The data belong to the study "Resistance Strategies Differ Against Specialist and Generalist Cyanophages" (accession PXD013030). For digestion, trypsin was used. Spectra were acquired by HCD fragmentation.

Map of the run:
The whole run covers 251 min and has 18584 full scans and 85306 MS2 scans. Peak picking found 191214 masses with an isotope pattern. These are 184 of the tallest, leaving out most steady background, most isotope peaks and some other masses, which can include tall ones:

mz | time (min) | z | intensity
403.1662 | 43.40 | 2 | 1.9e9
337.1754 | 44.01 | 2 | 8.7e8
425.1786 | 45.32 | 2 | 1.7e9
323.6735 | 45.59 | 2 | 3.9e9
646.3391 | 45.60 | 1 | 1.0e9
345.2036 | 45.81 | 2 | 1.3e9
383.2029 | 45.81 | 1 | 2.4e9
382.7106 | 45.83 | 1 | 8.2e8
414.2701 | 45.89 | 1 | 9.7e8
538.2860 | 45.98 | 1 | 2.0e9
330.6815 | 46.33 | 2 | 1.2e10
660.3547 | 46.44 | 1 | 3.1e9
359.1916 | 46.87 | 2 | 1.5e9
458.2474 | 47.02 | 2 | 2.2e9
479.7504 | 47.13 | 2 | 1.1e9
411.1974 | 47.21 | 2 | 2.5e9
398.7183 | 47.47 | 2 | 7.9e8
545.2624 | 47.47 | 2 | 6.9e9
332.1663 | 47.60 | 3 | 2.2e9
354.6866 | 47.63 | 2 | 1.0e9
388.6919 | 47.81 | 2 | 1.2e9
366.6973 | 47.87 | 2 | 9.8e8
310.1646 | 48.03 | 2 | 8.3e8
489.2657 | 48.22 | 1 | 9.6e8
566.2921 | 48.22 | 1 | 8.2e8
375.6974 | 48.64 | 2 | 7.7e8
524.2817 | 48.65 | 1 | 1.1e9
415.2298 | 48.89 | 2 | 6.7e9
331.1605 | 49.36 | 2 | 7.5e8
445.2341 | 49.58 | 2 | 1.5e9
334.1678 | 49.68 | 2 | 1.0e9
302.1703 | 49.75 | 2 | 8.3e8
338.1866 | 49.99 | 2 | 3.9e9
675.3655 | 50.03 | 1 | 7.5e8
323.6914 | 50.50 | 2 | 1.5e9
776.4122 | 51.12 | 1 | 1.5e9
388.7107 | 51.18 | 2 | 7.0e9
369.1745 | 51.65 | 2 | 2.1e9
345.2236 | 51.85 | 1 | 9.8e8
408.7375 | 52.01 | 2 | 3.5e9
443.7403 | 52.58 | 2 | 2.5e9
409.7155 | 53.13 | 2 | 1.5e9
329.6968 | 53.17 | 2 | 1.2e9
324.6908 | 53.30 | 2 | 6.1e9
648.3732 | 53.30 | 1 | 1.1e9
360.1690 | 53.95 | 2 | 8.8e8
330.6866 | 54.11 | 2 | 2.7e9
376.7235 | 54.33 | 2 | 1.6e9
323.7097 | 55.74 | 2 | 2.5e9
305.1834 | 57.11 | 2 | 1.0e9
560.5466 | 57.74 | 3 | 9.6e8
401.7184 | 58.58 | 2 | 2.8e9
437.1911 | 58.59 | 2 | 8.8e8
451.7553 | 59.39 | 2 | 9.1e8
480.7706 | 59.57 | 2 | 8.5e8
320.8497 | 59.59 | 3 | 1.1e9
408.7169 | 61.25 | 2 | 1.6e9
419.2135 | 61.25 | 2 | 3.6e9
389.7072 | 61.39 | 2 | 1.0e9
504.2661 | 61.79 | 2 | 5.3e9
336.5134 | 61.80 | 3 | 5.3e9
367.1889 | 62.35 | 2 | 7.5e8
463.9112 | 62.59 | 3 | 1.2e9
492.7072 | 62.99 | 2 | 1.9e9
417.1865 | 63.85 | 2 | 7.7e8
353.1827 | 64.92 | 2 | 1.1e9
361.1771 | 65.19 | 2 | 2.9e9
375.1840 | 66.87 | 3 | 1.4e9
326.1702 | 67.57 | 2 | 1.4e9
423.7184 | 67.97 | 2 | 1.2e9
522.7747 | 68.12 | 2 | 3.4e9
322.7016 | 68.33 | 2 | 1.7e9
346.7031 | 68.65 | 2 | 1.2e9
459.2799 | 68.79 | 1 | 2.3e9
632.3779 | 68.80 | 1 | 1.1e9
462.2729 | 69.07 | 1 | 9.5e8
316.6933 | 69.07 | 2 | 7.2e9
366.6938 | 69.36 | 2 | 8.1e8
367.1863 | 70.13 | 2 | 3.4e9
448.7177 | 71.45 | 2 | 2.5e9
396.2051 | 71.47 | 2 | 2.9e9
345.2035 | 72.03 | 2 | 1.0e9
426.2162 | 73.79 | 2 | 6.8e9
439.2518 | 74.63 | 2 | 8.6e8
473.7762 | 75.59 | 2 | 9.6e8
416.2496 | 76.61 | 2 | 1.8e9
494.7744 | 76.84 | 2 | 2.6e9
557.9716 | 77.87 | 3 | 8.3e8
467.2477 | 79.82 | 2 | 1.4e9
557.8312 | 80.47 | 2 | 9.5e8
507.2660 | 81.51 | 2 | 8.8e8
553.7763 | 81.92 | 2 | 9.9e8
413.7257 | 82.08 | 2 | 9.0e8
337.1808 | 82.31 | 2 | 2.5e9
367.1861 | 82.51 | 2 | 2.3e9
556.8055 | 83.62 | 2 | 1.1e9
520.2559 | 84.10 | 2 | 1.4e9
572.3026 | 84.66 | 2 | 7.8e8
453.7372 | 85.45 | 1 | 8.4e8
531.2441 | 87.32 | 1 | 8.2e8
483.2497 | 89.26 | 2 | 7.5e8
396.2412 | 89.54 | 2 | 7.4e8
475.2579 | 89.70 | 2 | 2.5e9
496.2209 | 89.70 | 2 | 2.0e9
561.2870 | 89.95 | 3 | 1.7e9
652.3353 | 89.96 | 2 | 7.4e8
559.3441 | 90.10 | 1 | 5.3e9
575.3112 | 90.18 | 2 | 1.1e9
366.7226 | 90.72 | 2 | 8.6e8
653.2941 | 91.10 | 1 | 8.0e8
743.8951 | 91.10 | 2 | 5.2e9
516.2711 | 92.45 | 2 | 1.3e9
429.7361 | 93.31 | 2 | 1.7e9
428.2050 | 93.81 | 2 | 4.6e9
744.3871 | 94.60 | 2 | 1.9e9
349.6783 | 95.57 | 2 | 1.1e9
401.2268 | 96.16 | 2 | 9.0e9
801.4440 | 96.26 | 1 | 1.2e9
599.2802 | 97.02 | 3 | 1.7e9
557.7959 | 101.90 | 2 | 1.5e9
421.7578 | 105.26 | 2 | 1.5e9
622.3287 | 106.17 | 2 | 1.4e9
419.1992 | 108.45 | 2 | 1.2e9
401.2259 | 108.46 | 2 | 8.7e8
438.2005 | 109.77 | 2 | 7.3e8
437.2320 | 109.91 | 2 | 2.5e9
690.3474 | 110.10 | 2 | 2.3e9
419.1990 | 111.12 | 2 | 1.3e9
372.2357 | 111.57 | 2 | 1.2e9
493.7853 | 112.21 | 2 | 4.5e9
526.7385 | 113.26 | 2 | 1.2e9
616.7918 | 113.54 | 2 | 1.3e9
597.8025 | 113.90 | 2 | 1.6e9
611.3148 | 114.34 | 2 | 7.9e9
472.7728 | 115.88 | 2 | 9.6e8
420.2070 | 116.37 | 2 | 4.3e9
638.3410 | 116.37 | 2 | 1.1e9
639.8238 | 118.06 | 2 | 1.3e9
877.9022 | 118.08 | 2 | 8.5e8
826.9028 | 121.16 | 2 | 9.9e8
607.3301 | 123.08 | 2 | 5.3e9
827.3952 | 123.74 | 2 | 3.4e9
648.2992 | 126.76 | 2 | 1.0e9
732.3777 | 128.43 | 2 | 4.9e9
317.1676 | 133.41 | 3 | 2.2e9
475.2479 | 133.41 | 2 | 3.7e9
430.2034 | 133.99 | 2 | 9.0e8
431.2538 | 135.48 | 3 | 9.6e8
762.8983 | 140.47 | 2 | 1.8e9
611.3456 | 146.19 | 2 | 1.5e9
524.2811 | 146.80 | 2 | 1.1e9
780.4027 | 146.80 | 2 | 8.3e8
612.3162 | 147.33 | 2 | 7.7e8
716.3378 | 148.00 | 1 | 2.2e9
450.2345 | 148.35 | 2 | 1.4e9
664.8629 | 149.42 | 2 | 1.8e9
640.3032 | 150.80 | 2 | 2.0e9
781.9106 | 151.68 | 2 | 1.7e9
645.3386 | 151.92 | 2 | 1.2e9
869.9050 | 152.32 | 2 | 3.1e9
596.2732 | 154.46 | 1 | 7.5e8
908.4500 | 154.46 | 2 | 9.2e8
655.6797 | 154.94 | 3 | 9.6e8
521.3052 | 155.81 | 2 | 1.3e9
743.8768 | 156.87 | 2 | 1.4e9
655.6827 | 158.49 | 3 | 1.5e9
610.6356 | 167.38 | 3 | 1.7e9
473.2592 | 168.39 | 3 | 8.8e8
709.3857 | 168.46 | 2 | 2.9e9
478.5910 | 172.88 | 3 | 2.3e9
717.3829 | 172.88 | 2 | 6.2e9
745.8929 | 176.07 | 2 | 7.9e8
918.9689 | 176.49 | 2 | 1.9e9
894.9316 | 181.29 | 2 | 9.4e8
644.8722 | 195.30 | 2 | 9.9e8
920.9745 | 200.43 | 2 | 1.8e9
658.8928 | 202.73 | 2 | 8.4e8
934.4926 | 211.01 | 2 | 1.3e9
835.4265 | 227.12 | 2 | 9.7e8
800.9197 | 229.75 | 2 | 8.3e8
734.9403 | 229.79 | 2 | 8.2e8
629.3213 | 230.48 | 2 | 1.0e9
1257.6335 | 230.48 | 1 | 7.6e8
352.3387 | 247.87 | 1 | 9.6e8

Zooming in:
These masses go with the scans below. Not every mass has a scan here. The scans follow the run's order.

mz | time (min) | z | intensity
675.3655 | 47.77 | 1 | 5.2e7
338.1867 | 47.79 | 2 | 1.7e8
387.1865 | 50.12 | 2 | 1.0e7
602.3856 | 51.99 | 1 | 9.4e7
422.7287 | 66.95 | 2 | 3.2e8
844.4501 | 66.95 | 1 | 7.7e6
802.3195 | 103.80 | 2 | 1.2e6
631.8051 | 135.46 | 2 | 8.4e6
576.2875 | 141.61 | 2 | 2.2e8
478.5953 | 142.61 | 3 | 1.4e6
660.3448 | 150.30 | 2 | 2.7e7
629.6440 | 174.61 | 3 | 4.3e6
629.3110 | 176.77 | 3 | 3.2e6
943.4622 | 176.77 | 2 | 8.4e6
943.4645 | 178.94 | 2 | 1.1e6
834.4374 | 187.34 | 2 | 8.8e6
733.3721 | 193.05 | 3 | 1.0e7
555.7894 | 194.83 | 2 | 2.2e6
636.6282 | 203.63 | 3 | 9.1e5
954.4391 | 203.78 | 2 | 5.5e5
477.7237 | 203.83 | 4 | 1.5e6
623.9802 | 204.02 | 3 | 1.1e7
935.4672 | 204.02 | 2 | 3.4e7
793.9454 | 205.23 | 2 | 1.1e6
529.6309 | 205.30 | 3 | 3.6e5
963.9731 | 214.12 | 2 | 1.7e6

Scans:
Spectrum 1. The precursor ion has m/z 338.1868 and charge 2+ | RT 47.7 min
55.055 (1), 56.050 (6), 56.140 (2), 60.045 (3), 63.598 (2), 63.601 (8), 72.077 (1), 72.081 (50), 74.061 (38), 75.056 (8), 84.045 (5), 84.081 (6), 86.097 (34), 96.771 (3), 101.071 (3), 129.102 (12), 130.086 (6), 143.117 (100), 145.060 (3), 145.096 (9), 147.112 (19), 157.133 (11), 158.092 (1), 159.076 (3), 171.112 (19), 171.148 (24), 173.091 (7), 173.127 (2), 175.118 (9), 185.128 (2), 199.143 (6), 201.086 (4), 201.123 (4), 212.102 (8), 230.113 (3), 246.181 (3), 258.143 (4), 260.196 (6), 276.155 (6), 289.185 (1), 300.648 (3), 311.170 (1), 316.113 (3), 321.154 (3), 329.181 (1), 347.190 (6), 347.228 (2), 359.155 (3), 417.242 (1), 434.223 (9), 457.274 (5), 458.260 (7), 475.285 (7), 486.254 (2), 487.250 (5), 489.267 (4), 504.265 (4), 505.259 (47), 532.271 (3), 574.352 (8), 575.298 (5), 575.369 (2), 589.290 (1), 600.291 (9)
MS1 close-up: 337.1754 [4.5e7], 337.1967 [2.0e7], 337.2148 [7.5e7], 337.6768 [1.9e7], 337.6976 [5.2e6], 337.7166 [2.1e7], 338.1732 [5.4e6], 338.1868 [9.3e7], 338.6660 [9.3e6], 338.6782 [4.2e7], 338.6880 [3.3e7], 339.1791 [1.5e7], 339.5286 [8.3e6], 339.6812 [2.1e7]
First choice: GIASAEK, secure, 99%
Assignments:
* 143.117 = a2
* 505.259 = y5
* 86.097 = Imm-L/I
* 147.112 = y1
* 171.112 = b2
* 129.102 = y1-18
* 157.133 = internal IA-28
* 434.223 = y4
* 212.102 = internal ASA-18
* 173.091 = internal AE-28
* 276.155 = y2
* 84.081 = Imm-K-17
* 130.086 = y1-17
* 347.190 = y3
* 487.250 = y5-18
* 84.045 = Imm-E-18
* 258.143 = y2-18
* 201.086 = internal AE
* 159.076 = internal AS
* 60.045 = Imm-S
* 359.155 = internal ASAE
* 230.113 = internal ASA
* 185.128 = internal IA
* 329.181 = b4
* 311.170 = b4-18

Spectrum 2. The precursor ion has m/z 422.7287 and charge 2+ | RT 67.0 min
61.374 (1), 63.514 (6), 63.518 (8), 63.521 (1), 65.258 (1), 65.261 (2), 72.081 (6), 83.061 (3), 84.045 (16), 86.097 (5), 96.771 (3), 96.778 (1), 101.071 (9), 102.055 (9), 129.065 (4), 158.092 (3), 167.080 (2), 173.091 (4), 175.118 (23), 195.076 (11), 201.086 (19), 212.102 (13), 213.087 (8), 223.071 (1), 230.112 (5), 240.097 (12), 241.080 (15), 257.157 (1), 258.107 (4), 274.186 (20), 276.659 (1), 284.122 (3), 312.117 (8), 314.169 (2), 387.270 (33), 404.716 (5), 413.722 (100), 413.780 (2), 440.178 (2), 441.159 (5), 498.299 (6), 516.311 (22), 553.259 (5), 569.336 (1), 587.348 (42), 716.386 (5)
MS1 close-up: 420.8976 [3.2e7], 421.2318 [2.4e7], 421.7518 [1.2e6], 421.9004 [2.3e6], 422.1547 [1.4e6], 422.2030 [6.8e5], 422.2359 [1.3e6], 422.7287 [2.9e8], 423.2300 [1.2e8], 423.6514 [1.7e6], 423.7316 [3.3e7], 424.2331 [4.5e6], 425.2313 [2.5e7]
First choice: QEAELVR, secure, 99%
Assignments:
* 413.722 = parent-18^2
* 587.348 = y5
* 387.270 = y3
* 175.118 = y1
* 516.311 = y4
* 274.186 = y2
* 201.086 = internal EA
* 84.045 = Imm-E-18
* 241.080 = b2-17
* 240.097 = b2-18
* 101.071 = a1
* 102.055 = Imm-E
* 312.117 = b3-17
* 498.299 = y4-18
* 72.081 = Imm-V
* 230.112 = a2
* 86.097 = Imm-L/I
* 716.386 = y6
* 553.259 = b5-18
* 441.159 = b4-17
* 258.107 = b2
* 173.091 = internal EA-28
* 158.092 = y1-17
* 314.169 = internal AEL
* 440.178 = b4-18
* 569.336 = y5-18
* 257.157 = y2-17

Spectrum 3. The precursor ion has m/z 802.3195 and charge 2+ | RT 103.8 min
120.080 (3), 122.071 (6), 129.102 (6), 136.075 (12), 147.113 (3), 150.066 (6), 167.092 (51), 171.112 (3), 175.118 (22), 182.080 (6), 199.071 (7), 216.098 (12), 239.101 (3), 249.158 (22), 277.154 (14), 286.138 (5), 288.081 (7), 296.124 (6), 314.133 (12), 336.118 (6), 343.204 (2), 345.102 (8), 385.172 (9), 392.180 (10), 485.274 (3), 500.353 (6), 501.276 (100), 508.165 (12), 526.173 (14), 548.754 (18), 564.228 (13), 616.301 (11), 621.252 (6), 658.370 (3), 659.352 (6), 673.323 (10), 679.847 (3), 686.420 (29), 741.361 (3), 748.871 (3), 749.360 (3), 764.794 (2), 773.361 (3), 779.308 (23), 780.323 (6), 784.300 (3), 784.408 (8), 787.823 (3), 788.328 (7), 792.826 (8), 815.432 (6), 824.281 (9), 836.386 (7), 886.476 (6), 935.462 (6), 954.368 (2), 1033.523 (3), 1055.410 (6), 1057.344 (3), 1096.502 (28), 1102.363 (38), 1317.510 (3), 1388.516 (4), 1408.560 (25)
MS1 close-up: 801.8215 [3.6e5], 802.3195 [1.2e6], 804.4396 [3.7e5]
First choice: not identified

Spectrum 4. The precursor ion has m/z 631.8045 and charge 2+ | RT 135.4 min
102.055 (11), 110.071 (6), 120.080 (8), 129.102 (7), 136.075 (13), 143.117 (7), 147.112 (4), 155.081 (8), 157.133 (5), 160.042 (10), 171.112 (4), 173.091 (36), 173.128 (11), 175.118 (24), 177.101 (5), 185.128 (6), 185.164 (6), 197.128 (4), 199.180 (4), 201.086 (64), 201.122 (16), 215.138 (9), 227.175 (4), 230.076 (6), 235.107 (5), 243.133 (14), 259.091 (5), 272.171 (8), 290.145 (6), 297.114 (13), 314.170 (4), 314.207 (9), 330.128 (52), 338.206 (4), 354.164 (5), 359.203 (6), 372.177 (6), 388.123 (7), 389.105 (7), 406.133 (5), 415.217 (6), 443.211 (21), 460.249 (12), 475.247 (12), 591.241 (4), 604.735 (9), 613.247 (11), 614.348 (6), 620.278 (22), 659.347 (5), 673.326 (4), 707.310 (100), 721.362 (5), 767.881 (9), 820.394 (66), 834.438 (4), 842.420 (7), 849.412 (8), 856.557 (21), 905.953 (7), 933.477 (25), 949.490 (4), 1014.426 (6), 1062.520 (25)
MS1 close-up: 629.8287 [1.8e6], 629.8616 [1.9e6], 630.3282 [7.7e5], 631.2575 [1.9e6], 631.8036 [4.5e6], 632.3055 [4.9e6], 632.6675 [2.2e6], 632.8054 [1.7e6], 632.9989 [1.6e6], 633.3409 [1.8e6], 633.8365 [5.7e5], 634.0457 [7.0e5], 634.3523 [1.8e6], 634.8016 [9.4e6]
First choice: AEELLSC[+57.0215]GLDR, secure, 99%
Assignments:
* 707.310 = y6
* 820.394 = y7
* 201.086 = b2
* 330.128 = b3
* 173.091 = a2
* 933.477 = y8
* 1062.520 = y9
* 175.118 = y1
* 620.278 = y5
* 443.211 = b4
* 201.122 = internal LS
* 243.133 = internal EL
* 460.249 = y4
* 102.055 = Imm-E
* 173.128 = internal LS-28
* 215.138 = internal EL-28
* 314.207 = internal LLS
* 143.117 = internal GL-28
* 415.217 = a4
* 290.145 = y2
* 372.177 = internal EEL
* 354.164 = internal EEL-18
* 259.091 = internal EE
* 171.112 = internal GL
* 227.175 = internal LL
* 199.180 = internal LL-28

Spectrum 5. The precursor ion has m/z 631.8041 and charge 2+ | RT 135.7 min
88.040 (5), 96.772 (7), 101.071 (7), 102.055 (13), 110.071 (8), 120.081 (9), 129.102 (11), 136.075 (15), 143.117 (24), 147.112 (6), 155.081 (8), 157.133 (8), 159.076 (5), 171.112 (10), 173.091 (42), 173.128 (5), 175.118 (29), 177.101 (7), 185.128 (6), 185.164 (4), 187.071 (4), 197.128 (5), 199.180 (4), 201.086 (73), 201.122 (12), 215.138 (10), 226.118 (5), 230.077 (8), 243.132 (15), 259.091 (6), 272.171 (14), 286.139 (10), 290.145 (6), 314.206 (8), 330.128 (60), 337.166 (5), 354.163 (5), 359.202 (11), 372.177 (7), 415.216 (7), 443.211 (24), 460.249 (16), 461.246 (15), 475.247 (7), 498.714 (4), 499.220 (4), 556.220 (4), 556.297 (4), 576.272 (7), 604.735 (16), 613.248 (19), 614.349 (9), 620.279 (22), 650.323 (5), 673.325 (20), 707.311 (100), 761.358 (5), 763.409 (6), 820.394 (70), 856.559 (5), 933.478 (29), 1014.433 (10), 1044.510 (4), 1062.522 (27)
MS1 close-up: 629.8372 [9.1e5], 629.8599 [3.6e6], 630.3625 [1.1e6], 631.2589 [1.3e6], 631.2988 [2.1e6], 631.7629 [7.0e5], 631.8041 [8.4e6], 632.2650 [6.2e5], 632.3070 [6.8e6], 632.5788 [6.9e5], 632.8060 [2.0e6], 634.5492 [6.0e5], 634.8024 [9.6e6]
Same precursor as scan 4 and at about the same time. The peaks in common include that scan's y1, y2, y4, y5, y6, y7, y8 and y9.
First choice: AEELLSC[+57.0215]GLDR, secure, 99%
Assignments:
* 707.311 = y6
* 201.086 = b2
* 820.394 = y7
* 330.128 = b3
* 173.091 = a2
* 175.118 = y1
* 933.478 = y8
* 1062.522 = y9
* 443.211 = b4
* 143.117 = internal GL-28
* 620.279 = y5
* 460.249 = y4
* 243.132 = internal EL
* 102.055 = Imm-E
* 201.122 = internal LS
* 215.138 = internal EL-28
* 171.112 = internal GL
* 286.139 = internal GLD
* 314.206 = internal LLS
* 415.216 = a4
* 372.177 = internal EEL
* 259.091 = internal EE
* 290.145 = y2
* 173.128 = internal LS-28
* 354.163 = y6^2
* 88.040 = Imm-D
* 556.297 = b5
* 1044.510 = y9-18

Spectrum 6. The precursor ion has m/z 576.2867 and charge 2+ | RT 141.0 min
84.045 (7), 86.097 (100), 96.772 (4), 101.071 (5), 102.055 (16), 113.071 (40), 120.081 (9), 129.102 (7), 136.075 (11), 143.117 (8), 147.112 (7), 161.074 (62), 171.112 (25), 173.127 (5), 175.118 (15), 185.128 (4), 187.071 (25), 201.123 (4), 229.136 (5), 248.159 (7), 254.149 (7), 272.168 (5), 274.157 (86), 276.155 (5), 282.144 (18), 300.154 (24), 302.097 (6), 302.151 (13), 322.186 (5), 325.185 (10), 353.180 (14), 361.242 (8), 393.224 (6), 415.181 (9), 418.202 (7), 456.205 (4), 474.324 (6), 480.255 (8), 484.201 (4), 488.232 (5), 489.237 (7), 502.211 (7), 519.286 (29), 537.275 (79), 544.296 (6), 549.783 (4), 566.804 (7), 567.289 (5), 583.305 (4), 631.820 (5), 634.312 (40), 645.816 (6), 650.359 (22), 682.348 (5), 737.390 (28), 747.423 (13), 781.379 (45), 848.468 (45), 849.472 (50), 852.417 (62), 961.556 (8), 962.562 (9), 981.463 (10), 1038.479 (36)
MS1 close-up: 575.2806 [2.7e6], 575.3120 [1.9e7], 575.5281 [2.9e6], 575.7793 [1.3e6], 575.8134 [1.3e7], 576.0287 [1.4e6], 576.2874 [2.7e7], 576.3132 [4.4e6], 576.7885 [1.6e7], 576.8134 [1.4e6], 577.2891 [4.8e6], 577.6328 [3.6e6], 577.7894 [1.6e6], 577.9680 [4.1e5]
First choice: EGLAFDGSSIR, secure, 99%
Assignments:
* 86.097 = Imm-L/I
* 852.417 = y8
* 781.379 = y7
* 634.312 = y6
* 519.286 = y5
* 187.071 = b2
* 300.154 = b3
* 282.144 = b3-18
* 102.055 = a1
* 175.118 = y1
* 353.180 = b4-18
* 120.081 = Imm-F
* 84.045 = Imm-E-18
* 418.202 = y8-17^2

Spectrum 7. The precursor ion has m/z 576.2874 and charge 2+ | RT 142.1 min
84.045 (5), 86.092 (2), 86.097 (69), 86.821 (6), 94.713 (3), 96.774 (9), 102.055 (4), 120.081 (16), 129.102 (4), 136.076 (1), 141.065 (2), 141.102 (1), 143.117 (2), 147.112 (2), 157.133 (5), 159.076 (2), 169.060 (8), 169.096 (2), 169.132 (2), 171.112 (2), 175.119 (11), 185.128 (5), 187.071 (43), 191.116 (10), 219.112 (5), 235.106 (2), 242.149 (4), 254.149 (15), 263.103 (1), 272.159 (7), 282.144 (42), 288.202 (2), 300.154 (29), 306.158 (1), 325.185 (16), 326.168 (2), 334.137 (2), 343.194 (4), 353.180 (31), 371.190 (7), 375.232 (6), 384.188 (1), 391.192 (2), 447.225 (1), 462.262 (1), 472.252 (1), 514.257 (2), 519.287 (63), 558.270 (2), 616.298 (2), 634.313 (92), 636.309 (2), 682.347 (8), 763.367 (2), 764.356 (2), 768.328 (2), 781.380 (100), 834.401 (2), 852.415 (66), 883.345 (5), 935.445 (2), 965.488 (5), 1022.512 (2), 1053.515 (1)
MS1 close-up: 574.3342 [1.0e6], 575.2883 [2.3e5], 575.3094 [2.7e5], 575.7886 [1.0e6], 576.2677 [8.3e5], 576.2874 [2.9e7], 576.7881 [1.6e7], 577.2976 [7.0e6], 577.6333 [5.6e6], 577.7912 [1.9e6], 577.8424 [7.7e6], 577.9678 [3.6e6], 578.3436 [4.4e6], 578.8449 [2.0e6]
The same precursor as scan 6. The peaks in common include that scan's b2, b3, y1, y5, y6, y7 and y8.
First choice: EGLAFDGSSIR, secure, 99%
Assignments:
* 781.380 = y7
* 634.313 = y6
* 86.097 = Imm-L/I
* 852.415 = y8
* 519.287 = y5
* 187.071 = b2
* 282.144 = b3-18
* 353.180 = b4-18
* 300.154 = b3
* 120.081 = Imm-F
* 175.119 = y1
* 191.116 = internal AF-28
* 169.060 = b2-18
* 371.190 = b4
* 272.159 = a3
* 375.232 = y3
* 84.045 = Imm-E-18
* 219.112 = internal AF
* 157.133 = internal LA-28
* 185.128 = internal LA
* 965.488 = y9
* 343.194 = a4
* 102.055 = a1
* 242.149 = internal GLA
* 334.137 = internal AFD
* 1022.512 = y10
* 616.298 = y6-18
* 764.356 = y7-17
* 143.117 = internal GL-28
* 159.076 = a2
* 288.202 = y2
* 763.367 = y7-18
* 235.106 = internal FD-28
* 391.192 = y7^2
* 171.112 = internal GL
* 834.401 = y8-18
* 462.262 = y4
* 263.103 = internal FD

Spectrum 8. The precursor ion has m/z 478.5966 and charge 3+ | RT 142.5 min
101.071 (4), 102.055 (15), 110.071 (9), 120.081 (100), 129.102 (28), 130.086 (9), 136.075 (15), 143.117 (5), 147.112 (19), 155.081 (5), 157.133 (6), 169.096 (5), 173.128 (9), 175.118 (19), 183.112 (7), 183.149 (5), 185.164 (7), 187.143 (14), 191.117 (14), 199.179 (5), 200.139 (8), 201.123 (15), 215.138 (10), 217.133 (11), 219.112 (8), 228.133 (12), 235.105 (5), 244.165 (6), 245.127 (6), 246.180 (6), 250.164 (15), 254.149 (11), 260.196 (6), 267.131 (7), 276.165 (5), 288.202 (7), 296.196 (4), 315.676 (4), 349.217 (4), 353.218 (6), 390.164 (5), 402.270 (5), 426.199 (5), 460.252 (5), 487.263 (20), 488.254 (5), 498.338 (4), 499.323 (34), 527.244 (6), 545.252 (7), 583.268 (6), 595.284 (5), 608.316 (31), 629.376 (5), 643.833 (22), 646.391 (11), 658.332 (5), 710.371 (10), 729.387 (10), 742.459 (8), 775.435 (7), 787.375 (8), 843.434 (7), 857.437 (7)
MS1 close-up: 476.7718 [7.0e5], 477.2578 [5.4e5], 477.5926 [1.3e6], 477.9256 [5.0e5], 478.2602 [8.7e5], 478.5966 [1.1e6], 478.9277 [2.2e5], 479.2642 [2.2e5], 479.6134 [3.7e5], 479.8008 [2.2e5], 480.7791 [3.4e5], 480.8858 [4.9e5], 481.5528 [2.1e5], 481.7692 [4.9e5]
First choice: not identified

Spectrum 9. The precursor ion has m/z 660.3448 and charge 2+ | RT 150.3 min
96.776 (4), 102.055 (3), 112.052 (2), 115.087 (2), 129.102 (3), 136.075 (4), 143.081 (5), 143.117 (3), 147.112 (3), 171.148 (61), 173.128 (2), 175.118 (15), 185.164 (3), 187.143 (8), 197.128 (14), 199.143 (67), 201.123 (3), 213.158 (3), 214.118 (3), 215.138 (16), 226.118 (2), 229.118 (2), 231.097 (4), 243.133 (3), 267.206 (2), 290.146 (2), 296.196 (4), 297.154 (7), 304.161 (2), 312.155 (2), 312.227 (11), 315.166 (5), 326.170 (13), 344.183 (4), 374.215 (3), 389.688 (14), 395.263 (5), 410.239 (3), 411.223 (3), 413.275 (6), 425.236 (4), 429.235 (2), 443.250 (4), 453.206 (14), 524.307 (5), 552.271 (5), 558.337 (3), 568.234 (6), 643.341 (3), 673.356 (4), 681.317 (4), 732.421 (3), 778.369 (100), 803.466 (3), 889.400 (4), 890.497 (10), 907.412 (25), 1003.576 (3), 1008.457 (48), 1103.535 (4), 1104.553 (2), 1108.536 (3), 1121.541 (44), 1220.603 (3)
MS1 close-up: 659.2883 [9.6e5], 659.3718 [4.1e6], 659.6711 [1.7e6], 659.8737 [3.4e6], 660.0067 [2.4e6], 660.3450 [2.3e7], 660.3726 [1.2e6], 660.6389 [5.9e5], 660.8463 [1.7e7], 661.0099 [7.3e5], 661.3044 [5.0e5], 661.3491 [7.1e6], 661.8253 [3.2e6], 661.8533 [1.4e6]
First choice: VVLTEPLDYDR, secure, 99%
Assignments:
* 778.369 = y6
* 199.143 = b2
* 171.148 = a2
* 1008.457 = y8
* 1121.541 = y9
* 907.412 = y7
* 215.138 = internal LT
* 175.118 = y1
* 453.206 = y3
* 389.688 = y6^2
* 197.128 = internal LT-18
* 326.170 = internal PLD
* 312.227 = b3
* 187.143 = internal LT-28
* 413.275 = b4
* 568.234 = y4
* 524.307 = b5-18
* 552.271 = y9-18^2
* 395.263 = b4-18
* 136.075 = Imm-Y
* 889.400 = y7-18
* 681.317 = y5
* 344.183 = internal LTE
* 231.097 = internal TE
* 1103.535 = y9-18
* 443.250 = internal VLTE
* 185.164 = internal VL-28
* 213.158 = internal VL
* 102.055 = Imm-E
* 1220.603 = y10
* 201.123 = internal LD-28
* 290.146 = y2
* 229.118 = internal LD

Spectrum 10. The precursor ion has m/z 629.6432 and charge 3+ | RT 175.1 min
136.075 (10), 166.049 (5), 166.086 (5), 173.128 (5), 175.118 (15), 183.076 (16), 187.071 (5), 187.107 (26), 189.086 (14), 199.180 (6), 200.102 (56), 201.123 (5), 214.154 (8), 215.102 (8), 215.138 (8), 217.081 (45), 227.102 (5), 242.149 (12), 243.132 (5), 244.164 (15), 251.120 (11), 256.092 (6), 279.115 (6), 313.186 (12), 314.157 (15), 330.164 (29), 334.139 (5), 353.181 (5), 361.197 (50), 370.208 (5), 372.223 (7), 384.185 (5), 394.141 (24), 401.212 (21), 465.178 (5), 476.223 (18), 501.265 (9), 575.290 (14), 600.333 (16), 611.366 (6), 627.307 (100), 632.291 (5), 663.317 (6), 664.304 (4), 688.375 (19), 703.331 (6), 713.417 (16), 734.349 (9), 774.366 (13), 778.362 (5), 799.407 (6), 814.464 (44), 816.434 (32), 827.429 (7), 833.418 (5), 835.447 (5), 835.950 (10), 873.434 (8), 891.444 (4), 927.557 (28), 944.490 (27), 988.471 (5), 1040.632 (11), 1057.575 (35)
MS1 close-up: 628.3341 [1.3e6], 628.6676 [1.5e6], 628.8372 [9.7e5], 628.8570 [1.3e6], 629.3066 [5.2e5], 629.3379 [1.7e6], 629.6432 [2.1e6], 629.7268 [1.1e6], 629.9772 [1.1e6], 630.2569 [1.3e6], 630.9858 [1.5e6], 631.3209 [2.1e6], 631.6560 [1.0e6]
First choice: IEELM[+15.9949]AAVDASIPEPER via the M+1 peak, secure, 99%
Assignments:
* 627.307 = y5
* 401.212 = y3
* 175.118 = y1
* 314.157 = y5^2
* 774.366 = b7
* 242.149 = internal AAV
* 873.434 = b8
* 215.138 = a2
* 827.429 = y7
* 703.331 = b6
* 243.132 = b2
* 632.291 = b5
* 384.185 = y3-17

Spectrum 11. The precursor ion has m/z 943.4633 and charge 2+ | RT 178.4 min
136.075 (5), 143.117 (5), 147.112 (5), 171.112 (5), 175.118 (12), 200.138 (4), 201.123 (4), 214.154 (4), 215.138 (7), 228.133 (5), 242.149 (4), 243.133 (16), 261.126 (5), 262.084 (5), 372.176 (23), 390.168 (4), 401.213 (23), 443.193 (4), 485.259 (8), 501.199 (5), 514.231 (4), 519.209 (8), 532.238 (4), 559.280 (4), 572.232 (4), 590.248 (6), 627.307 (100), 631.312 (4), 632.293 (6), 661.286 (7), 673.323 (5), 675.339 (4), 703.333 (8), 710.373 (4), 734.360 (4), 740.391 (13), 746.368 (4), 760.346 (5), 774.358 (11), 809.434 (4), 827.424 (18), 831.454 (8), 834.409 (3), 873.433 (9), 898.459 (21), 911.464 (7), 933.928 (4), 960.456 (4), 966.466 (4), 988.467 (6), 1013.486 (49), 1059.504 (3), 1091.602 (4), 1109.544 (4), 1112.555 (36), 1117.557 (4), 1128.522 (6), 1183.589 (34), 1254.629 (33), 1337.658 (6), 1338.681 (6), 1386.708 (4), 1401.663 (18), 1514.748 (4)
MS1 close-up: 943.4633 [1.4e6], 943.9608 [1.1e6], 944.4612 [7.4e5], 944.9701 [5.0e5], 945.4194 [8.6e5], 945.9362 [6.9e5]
First choice: IEELM[+15.9949]AAVDASIPEPER, secure, 99%
Assignments:
* 627.307 = y5
* 1013.486 = y9
* 1112.555 = y10
* 1183.589 = y11
* 1254.629 = y12
* 372.176 = b3
* 401.213 = y3
* 898.459 = y8
* 827.424 = y7
* 1401.663 = y13
* 243.133 = b2
* 740.391 = y6
* 175.118 = y1
* 873.433 = b8
* 485.259 = b4
* 703.333 = b6
* 519.209 = internal EELM[+15.9949]
* 215.138 = a2
* 911.464 = parent-64^2
* 632.293 = b5
* 988.467 = b9
* 1128.522 = b11-18
* 1337.658 = y13-64
* 143.117 = internal AV-28
* 171.112 = internal AV
* 261.126 = internal LM[+15.9949]
* 390.168 = internal ELM[+15.9949]
* 710.373 = b7-64
* 675.339 = a6
* 242.149 = internal AAV
* 201.123 = internal SI
* 809.434 = b8-64
* 1514.748 = y14
* 1059.504 = b10

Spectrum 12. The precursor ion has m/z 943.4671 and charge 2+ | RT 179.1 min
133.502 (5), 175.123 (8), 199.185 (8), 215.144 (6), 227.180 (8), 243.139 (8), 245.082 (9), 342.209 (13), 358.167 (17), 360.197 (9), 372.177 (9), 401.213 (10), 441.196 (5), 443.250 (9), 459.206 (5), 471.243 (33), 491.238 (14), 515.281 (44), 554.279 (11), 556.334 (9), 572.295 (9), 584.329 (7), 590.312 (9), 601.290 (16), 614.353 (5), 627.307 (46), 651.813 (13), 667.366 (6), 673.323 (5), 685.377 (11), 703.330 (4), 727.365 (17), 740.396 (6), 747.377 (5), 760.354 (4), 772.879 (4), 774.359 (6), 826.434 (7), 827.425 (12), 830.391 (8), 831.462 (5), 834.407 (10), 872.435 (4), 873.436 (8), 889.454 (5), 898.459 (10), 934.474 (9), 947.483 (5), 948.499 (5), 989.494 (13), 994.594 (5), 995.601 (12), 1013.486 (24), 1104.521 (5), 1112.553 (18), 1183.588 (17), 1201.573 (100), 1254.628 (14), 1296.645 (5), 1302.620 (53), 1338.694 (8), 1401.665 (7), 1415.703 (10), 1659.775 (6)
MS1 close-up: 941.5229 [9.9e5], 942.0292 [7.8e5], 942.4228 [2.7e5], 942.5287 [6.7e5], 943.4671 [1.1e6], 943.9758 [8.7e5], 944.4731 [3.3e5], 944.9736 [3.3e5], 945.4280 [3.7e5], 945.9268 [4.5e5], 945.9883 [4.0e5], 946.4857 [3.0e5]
The same precursor as scan 11. The peaks in common include scan 11's y6, y7, y8, y9, y10, y11, y12 and y13.
First choice: IEELM[+15.9949]AAVDASIPEPER, secure, 99%
Assignments:
* 627.307 = y5
* 1013.486 = y9
* 1112.553 = y10
* 1183.588 = y11
* 1254.628 = y12
* 827.425 = y7
* 401.213 = y3
* 898.459 = y8
* 372.177 = b3
* 873.436 = b8
* 1401.665 = y13
* 740.396 = y6
* 703.330 = b6

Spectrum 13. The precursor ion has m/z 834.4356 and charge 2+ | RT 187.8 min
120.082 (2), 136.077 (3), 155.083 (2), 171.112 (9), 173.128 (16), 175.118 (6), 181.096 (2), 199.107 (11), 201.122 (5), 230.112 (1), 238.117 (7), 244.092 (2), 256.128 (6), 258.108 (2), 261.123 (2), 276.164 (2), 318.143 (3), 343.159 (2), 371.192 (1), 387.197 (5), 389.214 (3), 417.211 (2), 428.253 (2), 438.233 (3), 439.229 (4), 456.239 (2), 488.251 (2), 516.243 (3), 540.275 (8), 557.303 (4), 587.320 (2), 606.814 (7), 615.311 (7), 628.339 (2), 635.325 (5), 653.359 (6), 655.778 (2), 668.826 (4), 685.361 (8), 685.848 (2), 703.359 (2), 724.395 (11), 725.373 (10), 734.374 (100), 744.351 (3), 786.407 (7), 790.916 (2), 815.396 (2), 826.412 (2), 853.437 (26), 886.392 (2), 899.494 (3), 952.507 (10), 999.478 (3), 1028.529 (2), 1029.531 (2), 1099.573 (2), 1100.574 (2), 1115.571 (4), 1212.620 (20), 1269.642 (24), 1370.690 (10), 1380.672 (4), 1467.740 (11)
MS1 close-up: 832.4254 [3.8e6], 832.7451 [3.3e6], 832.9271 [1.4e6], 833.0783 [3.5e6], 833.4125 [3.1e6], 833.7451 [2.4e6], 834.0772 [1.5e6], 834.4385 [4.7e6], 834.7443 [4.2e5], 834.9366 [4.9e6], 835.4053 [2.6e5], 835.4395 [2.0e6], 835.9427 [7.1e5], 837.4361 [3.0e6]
First choice: SLPTGPYVEALTYTR, secure, 99%
Assignments:
* 734.374 = y13^2
* 853.437 = y7
* 1269.642 = y11
* 1212.620 = y10
* 173.128 = a2
* 199.107 = internal PT
* 724.395 = y6
* 1467.740 = y13
* 725.373 = y13-18^2
* 1370.690 = y12
* 952.507 = y8
* 171.112 = internal PT-28
* 540.275 = y4
* 238.117 = internal PTG-18
* 606.814 = y10^2
* 615.311 = internal PTGPYV
* 653.359 = y5
* 256.128 = internal PTG
* 175.118 = y1
* 201.122 = b2
* 635.325 = y11^2
* 439.229 = y3
* 1115.571 = y9
* 516.243 = internal PTGPY
* 438.233 = b5-18
* 136.077 = Imm-Y
* 318.143 = internal GPY
* 181.096 = internal PT-18
* 685.848 = y12^2
* 417.211 = internal GPYV
* 276.164 = y2
* 790.916 = y14^2
* 456.239 = b5
* 261.123 = internal PY

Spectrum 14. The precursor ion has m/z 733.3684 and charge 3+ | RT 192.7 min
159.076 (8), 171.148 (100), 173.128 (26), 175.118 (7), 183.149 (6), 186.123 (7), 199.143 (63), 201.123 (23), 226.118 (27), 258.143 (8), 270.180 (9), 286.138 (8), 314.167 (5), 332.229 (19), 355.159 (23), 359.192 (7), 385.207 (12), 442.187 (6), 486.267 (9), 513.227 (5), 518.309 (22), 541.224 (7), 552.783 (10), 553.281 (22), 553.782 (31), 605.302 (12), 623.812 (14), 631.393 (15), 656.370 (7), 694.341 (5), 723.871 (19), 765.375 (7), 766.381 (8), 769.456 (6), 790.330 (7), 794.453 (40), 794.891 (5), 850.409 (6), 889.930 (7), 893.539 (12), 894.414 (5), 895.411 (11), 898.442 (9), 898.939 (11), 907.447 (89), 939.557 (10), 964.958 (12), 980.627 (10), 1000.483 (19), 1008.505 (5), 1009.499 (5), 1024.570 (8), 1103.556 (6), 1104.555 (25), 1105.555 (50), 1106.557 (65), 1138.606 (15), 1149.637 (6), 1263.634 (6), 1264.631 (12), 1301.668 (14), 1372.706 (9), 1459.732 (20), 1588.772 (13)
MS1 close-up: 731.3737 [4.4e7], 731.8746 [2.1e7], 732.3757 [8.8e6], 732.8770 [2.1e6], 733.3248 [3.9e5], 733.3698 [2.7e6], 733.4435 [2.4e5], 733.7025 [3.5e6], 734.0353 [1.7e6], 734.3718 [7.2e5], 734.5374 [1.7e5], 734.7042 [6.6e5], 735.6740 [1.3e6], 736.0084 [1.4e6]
First choice: VVADPQESAYNMVYLWK[+57.0215]K, uncertain, 50%; VVADPQESAYNMVYLWKK[+57.0215], outside chance, 20%
Assignments (first sequence):
* 171.148 = a2
* 907.447 = y14^2
* 199.143 = b2
* 794.453 = y5
* 226.118 = internal PQ
* 355.159 = internal PQE
* 518.309 = y3
* 1459.732 = y11
* 332.229 = y2
* 1000.483 = y16^2
* 631.393 = y4
* 1138.606 = y8
* 1301.668 = y9
* 1588.772 = y12
* 385.207 = b4
* 964.958 = y15^2
* 898.939 = y14-17^2
* 1372.706 = y10
* 270.180 = b3
* 898.442 = y14-18^2
* 286.138 = internal VAD
* 1024.570 = y7
* 159.076 = internal SA
* 850.409 = y13-17^2
* 513.227 = internal PQESA
* 794.891 = y12^2

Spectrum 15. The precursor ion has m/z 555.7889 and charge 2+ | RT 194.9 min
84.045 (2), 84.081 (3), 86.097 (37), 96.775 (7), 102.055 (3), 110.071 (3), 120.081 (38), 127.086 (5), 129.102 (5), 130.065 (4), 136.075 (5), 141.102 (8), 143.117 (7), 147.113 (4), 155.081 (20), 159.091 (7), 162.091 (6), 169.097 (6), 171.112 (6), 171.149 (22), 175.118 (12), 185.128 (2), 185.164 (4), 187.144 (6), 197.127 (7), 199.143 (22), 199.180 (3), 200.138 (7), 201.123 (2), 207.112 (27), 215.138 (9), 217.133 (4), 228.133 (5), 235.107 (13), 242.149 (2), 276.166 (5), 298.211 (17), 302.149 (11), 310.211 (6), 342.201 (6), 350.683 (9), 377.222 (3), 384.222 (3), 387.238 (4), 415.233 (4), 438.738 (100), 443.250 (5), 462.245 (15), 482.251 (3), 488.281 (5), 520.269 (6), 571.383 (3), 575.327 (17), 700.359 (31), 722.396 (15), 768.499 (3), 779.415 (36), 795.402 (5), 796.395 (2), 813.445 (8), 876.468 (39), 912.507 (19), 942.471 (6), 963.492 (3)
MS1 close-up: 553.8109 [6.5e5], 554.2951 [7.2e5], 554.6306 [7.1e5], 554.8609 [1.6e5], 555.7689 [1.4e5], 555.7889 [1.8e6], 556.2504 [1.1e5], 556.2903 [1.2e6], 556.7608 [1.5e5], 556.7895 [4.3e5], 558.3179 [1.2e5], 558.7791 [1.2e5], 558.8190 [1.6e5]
First choice: FSPGFLWTR, secure, 99%
Assignments:
* 438.738 = y7^2
* 876.468 = y7
* 120.081 = Imm-F
* 86.097 = Imm-L/I
* 779.415 = y6
* 207.112 = a2
* 155.081 = internal PG
* 575.327 = y4
* 462.245 = y3
* 722.396 = y5
* 235.107 = b2
* 175.118 = y1
* 302.149 = internal PGF
* 159.091 = Imm-W
* 127.086 = internal PG-28
* 276.166 = y2
* 415.233 = internal PGFL
* 482.251 = y8^2
* 963.492 = y8

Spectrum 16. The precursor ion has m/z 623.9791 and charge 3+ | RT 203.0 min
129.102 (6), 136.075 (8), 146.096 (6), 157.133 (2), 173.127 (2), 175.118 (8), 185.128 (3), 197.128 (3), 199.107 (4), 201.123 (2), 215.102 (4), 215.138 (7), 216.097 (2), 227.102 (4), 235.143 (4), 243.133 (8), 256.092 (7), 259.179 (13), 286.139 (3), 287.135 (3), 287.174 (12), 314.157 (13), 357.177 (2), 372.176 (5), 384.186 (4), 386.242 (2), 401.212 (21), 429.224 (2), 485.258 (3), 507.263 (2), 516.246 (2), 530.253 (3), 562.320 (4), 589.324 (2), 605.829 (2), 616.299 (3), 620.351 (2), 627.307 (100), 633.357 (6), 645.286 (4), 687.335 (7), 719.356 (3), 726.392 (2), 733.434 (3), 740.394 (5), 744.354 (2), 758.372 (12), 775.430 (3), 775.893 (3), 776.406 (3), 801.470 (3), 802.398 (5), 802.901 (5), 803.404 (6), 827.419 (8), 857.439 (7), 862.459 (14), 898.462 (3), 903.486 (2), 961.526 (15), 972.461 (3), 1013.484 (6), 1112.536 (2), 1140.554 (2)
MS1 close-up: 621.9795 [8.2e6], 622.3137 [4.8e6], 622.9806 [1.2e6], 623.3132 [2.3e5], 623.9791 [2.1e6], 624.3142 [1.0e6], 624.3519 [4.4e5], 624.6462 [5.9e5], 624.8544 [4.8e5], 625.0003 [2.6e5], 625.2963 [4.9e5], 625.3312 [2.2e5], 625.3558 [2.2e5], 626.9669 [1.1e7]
Compared with scan 11, the neutral mass is about 16.00 Da lighter. Shared peaks include scan 11's b4, y1, y3, y5, y6, y7, y8 and y9. Moved by the same mass: that scan's b5 to 616.299, b6 to 687.335, b8 to 857.439, b9 to 972.461.
First choice: IEELMAAVDASIPEPER, secure, 99%
Assignments:
* 627.307 = y5
* 401.212 = y3
* 314.157 = y5^2
* 758.372 = b7
* 827.419 = y7
* 243.133 = b2
* 175.118 = y1
* 687.335 = b6
* 857.439 = b8
* 215.138 = a2
* 1013.484 = y9
* 372.176 = b3
* 740.394 = y6
* 227.102 = internal PE
* 384.186 = y3-17
* 215.102 = internal VD
* 199.107 = internal PE-28
* 972.461 = b9
* 616.299 = b5
* 530.253 = y4
* 485.258 = b4
* 898.462 = y8
* 286.139 = internal AVD
* 287.135 = y2-17
* 173.127 = internal SI-28
* 357.177 = internal AAVD
* 201.123 = internal SI

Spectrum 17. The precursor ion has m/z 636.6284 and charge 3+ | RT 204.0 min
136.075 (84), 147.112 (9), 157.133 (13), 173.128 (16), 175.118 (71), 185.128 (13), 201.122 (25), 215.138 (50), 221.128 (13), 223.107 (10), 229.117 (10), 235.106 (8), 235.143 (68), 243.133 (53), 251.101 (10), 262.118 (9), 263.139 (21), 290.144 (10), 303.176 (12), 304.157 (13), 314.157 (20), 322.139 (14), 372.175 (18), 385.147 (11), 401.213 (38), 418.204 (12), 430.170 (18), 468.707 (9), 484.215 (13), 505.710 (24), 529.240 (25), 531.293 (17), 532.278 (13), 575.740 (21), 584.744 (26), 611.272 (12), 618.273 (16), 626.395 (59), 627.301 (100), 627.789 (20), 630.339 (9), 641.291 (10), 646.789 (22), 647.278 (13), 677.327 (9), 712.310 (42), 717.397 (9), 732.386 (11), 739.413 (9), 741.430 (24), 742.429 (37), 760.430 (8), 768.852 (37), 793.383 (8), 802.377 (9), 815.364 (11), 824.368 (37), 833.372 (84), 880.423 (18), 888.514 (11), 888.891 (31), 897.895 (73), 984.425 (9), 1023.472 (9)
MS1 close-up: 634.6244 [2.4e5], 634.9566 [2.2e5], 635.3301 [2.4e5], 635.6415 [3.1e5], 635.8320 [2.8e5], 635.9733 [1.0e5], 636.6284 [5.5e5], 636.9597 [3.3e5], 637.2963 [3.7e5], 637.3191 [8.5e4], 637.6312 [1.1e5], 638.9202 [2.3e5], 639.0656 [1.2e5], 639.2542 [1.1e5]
Against scan 16, this peptide measures about 37.95 Da heavier. Recurring here: that scan's b2, b3, y1, y3, y5 and y5^2.
First choice: IEELMAAVDASIPEPER with a calcium ion in place of two protons (+37.947 Da); the site is not settled, probable, 90%
Assignments:
* 627.301 = y5
* 833.372 = y15^2
* 897.895 = y16^2
* 175.118 = y1
* 243.133 = b2
* 215.138 = a2
* 712.310 = y13^2
* 401.213 = y3
* 768.852 = y14^2
* 824.368 = y15-18^2
* 888.891 = y16-18^2
* 201.122 = internal SI
* 646.789 = y12^2
* 314.157 = y5^2
* 372.175 = b3
* 173.128 = internal SI-28
* 304.157 = y2
* 611.272 = y11^2

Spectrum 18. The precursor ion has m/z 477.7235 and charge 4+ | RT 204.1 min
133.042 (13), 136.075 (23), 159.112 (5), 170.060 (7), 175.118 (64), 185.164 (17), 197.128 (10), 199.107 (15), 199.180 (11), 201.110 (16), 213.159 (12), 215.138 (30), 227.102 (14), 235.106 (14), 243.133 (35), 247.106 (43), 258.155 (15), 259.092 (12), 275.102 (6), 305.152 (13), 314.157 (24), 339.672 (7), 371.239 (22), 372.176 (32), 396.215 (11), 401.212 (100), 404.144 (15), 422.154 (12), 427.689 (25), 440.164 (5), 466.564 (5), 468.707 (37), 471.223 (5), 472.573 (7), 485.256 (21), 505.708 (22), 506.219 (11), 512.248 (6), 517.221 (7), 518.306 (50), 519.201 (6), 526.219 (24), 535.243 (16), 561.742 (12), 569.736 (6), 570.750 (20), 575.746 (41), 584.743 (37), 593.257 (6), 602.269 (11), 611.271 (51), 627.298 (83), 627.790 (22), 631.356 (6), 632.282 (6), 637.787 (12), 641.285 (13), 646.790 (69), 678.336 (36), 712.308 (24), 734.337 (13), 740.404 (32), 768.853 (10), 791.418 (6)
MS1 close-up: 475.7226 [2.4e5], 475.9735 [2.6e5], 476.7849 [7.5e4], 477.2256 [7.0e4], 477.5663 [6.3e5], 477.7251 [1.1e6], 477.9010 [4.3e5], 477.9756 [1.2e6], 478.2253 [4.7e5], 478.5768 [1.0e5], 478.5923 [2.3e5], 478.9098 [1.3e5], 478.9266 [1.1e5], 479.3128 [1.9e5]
The same neutral mass as scan 17, in a different charge state and at about the same time. The peaks in common include scan 17's b3, y1, y3, y5^2, y11^2, y12^2, y13^2 and y14^2.
First choice: IEELMAAVDASIPEPER, carrying a calcium ion in place of two protons (+37.947 Da) at an undetermined site, probable, 90%
Assignments:
* 401.212 = y3
* 646.790 = y12^2
* 175.118 = y1
* 611.271 = y11^2
* 243.133 = b2
* 372.176 = b3
* 215.138 = a2
* 314.157 = y5^2
* 712.308 = y13^2
* 526.219 = y9^2
* 485.256 = b4
* 201.110 = y3^2
* 199.107 = internal PE-28
* 227.102 = internal PE
* 305.152 = y5-18^2
* 637.787 = y12-18^2
* 259.092 = internal EE
* 602.269 = y11-18^2
* 768.853 = y14^2
* 512.248 = y4-18

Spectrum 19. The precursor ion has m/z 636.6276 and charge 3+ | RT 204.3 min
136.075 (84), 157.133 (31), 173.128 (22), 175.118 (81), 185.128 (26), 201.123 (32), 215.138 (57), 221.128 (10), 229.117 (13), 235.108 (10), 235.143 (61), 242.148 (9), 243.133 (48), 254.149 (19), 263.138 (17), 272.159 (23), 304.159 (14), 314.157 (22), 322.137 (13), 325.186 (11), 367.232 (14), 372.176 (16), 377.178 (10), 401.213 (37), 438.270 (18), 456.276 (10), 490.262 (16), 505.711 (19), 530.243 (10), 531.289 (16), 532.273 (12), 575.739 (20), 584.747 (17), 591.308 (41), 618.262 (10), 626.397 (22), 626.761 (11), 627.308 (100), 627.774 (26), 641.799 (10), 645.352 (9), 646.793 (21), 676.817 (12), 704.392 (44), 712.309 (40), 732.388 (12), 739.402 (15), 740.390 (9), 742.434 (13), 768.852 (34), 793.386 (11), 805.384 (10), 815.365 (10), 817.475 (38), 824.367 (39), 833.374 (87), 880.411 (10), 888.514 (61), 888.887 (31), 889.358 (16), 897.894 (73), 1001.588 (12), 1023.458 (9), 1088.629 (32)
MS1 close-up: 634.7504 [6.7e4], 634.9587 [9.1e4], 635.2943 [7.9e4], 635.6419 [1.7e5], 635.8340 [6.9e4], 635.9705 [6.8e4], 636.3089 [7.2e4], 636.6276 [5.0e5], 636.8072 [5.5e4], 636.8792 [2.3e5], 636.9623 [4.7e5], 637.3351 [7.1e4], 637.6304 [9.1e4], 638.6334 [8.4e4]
The same precursor as scan 17 and at about the same time. The peaks in common include scan 17's y3, y5, y5^2, y12^2, y13^2, y14^2, y15^2 and y16^2.
First choice: IEELMAAVDASIPEPER, carrying a calcium ion in place of two protons (+37.947 Da) at an undetermined site, probable, 90%
Assignments:
* 627.308 = y5
* 833.374 = y15^2
* 175.118 = y1
* 897.894 = y16^2
* 215.138 = a2
* 243.133 = b2
* 712.309 = y13^2
* 824.367 = y15-18^2
* 401.213 = y3
* 768.852 = y14^2
* 201.123 = internal SI
* 888.887 = y16-18^2
* 272.159 = internal ASI
* 314.157 = y5^2
* 173.128 = internal SI-28
* 646.793 = y12^2
* 254.149 = internal ASI-18
* 372.176 = b3
* 304.159 = y2
* 242.148 = internal AAV
* 740.390 = y6

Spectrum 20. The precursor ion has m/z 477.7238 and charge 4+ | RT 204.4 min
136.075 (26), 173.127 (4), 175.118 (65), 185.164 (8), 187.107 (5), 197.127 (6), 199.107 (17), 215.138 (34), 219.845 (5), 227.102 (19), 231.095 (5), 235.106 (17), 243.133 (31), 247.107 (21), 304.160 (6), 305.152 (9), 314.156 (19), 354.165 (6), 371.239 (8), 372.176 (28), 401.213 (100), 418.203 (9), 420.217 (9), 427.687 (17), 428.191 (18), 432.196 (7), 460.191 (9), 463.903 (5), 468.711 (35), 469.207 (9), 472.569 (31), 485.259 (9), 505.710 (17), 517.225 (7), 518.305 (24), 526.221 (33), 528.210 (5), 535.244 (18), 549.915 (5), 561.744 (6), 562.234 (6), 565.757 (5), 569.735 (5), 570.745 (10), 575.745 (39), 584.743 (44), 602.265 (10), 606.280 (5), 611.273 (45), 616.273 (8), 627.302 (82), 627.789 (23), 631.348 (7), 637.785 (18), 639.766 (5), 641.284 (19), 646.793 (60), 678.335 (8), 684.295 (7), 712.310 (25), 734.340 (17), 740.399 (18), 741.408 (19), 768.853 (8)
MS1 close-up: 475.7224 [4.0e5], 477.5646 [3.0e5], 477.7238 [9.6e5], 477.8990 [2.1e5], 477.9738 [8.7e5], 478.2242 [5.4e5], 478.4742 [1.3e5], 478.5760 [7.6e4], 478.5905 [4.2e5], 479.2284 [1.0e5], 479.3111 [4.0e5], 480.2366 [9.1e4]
The same precursor as scan 18 and at about the same time. The peaks in common include scan 18's y1, y3, y5^2, y9^2, y11^2, y12^2, y13^2 and y14^2.
First choice: IEELMAAVDASIPEPER plus a calcium ion in place of two protons (+37.947 Da), site not determined, probable, 90%
Assignments:
* 401.213 = y3
* 627.302 = y5
* 175.118 = y1
* 646.793 = y12^2
* 611.273 = y11^2
* 215.138 = a2
* 526.221 = y9^2
* 243.133 = b2
* 372.176 = b3
* 712.310 = y13^2
* 227.102 = internal PE
* 314.156 = y5^2
* 637.785 = y12-18^2
* 199.107 = internal PE-28
* 602.265 = y11-18^2
* 485.259 = b4
* 305.152 = y5-18^2
* 768.853 = y14^2
* 354.165 = b3-18
* 304.160 = y2

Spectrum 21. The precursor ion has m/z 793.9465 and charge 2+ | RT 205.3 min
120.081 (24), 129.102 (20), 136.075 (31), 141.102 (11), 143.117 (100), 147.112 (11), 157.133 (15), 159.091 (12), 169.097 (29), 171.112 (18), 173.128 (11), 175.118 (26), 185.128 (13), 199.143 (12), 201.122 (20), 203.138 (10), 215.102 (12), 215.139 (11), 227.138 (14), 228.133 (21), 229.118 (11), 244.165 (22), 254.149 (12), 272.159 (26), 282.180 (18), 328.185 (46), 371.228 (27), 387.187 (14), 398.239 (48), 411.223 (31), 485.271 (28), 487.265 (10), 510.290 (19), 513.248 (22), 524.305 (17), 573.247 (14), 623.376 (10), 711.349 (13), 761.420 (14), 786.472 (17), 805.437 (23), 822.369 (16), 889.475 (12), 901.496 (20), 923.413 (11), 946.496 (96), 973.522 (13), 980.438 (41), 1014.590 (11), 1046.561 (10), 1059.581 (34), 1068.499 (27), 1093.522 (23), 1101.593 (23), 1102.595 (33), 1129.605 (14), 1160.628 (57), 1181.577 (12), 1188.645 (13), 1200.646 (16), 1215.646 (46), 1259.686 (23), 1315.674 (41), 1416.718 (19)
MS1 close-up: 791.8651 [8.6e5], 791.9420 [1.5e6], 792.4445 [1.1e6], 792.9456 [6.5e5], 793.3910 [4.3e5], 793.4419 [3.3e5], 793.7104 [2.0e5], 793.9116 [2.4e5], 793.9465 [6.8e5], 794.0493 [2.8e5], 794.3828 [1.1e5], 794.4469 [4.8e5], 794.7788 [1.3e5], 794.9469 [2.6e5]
First choice: VDIVTIGQYLSPGPK, probable, 90%
Assignments:
* 946.496 = y9
* 1160.628 = y11
* 398.239 = y4
* 328.185 = b3
* 1059.581 = y10
* 136.075 = Imm-Y
* 485.271 = y5
* 371.228 = internal VTIG
* 272.159 = internal TIG
* 1259.686 = y12
* 244.165 = y2
* 129.102 = y1-18
* 510.290 = b5-18
* 761.420 = y7
* 227.138 = y2-17
* 889.475 = y8
* 254.149 = internal TIG-18
* 215.102 = b2
* 147.112 = y1
* 623.376 = b6-18

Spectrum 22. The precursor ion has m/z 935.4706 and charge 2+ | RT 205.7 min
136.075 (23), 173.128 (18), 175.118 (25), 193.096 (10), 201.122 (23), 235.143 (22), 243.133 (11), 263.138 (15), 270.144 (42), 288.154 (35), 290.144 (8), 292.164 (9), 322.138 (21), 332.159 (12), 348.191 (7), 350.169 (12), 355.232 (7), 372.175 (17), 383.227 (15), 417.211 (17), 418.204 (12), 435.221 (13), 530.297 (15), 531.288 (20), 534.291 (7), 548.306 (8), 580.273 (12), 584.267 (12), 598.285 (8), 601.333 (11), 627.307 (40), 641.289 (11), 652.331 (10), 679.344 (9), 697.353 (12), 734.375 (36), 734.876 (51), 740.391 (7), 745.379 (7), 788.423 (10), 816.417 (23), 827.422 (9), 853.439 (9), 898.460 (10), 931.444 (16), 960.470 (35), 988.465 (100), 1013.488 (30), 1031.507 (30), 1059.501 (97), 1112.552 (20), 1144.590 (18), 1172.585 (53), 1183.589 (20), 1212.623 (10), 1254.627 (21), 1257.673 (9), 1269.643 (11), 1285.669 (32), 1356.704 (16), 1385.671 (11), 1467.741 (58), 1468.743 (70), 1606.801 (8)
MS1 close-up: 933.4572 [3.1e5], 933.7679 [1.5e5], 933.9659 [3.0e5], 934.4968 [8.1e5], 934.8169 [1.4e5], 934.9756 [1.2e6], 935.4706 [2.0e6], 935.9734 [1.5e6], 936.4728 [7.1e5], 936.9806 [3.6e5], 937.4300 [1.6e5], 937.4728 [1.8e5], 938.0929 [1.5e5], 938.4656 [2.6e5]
Same neutral mass as scan 16, in a different charge state, but 3 min later. Recurring here: scan 16's b2, b3, y1, y5, y6, y7, y8 and y9.
First choice: IEELMAAVDASIPEPER, probable, 90%
Assignments:
* 627.307 = y5
* 1013.488 = y9
* 175.118 = y1
* 1254.627 = y12
* 1112.552 = y10
* 1183.589 = y11
* 372.175 = b3
* 1385.671 = y13
* 243.133 = b2
* 898.460 = y8
* 827.422 = y7
* 598.285 = b5-18
* 740.391 = y6

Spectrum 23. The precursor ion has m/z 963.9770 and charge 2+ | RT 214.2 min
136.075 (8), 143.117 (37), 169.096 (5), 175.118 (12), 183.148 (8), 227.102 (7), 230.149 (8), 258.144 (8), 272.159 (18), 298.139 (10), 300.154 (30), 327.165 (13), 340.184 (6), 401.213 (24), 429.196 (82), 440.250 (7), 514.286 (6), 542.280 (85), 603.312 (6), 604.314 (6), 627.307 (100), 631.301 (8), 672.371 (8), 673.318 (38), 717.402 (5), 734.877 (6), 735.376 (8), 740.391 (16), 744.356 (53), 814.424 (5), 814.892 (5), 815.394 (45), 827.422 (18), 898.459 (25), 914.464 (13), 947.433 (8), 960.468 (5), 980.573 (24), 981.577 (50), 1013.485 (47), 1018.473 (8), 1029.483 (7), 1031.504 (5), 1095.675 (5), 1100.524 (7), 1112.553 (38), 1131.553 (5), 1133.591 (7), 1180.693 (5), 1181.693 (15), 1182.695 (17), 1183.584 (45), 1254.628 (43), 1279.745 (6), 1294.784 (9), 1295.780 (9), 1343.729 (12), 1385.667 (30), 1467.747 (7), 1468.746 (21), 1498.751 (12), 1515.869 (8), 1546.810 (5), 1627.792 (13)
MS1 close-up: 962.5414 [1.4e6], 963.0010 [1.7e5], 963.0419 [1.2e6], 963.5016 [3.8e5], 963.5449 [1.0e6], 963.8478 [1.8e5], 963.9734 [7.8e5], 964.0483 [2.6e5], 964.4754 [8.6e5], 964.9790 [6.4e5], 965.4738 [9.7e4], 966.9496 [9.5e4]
Against scan 22, the neutral mass is about 57.01 Da heavier. The peaks in common include that scan's y6, y7, y8, y9, y10, y11, y12 and y13. Shifted by that mass: scan 22's b2 to 300.154, b3 to 429.196.
First choice: [+57.0215]-IEELMAAVDASIPEPER, favoured, 70%
Assignments:
* 627.307 = y5
* 542.280 = b4
* 429.196 = b3
* 744.356 = b6
* 1013.485 = y9
* 1183.584 = y11
* 815.394 = b7
* 1254.628 = y12
* 673.318 = b5
* 1112.553 = y10
* 143.117 = a1
* 1385.667 = y13
* 300.154 = b2
* 898.459 = y8
* 401.213 = y3
* 827.422 = y7
* 272.159 = a2
* 740.391 = y6
* 914.464 = b8
* 1627.792 = y15
* 175.118 = y1
* 1498.751 = y14
* 227.102 = internal PE
* 1029.483 = b9
* 1100.524 = b10
* 514.286 = a4
* 340.184 = internal IPE

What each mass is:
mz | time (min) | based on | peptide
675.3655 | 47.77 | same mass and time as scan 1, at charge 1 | GIASAEK
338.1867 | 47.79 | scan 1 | GIASAEK
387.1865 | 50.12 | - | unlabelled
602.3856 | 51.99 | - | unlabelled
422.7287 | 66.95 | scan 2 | QEAELVR
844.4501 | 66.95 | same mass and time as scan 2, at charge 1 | QEAELVR
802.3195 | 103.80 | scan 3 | unlabelled
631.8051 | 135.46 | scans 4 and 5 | AEELLSC[+57.0215]GLDR
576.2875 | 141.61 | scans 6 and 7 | EGLAFDGSSIR
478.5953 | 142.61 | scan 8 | unlabelled
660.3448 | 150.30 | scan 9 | VVLTEPLDYDR
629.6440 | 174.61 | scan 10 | IEELM[+15.9949]AAVDASIPEPER via the M+1 peak
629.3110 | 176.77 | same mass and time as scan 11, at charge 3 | IEELM[+15.9949]AAVDASIPEPER
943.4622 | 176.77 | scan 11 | IEELM[+15.9949]AAVDASIPEPER
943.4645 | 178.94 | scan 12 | IEELM[+15.9949]AAVDASIPEPER
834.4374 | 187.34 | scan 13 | SLPTGPYVEALTYTR
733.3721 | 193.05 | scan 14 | VVADPQESAYNMVYLWK[+57.0215]K (uncertain)
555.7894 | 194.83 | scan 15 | FSPGFLWTR
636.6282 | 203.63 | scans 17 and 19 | IEELMAAVDASIPEPER, carrying a calcium ion in place of two protons (+37.947 Da) at an undetermined site
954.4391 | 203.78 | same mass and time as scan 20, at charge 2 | IEELMAAVDASIPEPER, carrying a calcium ion in place of two protons (+37.947 Da) at an undetermined site
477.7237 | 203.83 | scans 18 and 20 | IEELMAAVDASIPEPER + a calcium ion in place of two protons (+37.947 Da) (site open)
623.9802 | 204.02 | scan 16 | IEELMAAVDASIPEPER
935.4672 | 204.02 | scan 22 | IEELMAAVDASIPEPER
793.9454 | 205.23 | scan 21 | VDIVTIGQYLSPGPK
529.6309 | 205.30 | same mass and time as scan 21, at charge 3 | VDIVTIGQYLSPGPK
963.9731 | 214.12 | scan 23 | [+57.0215]-IEELMAAVDASIPEPER (uncertain)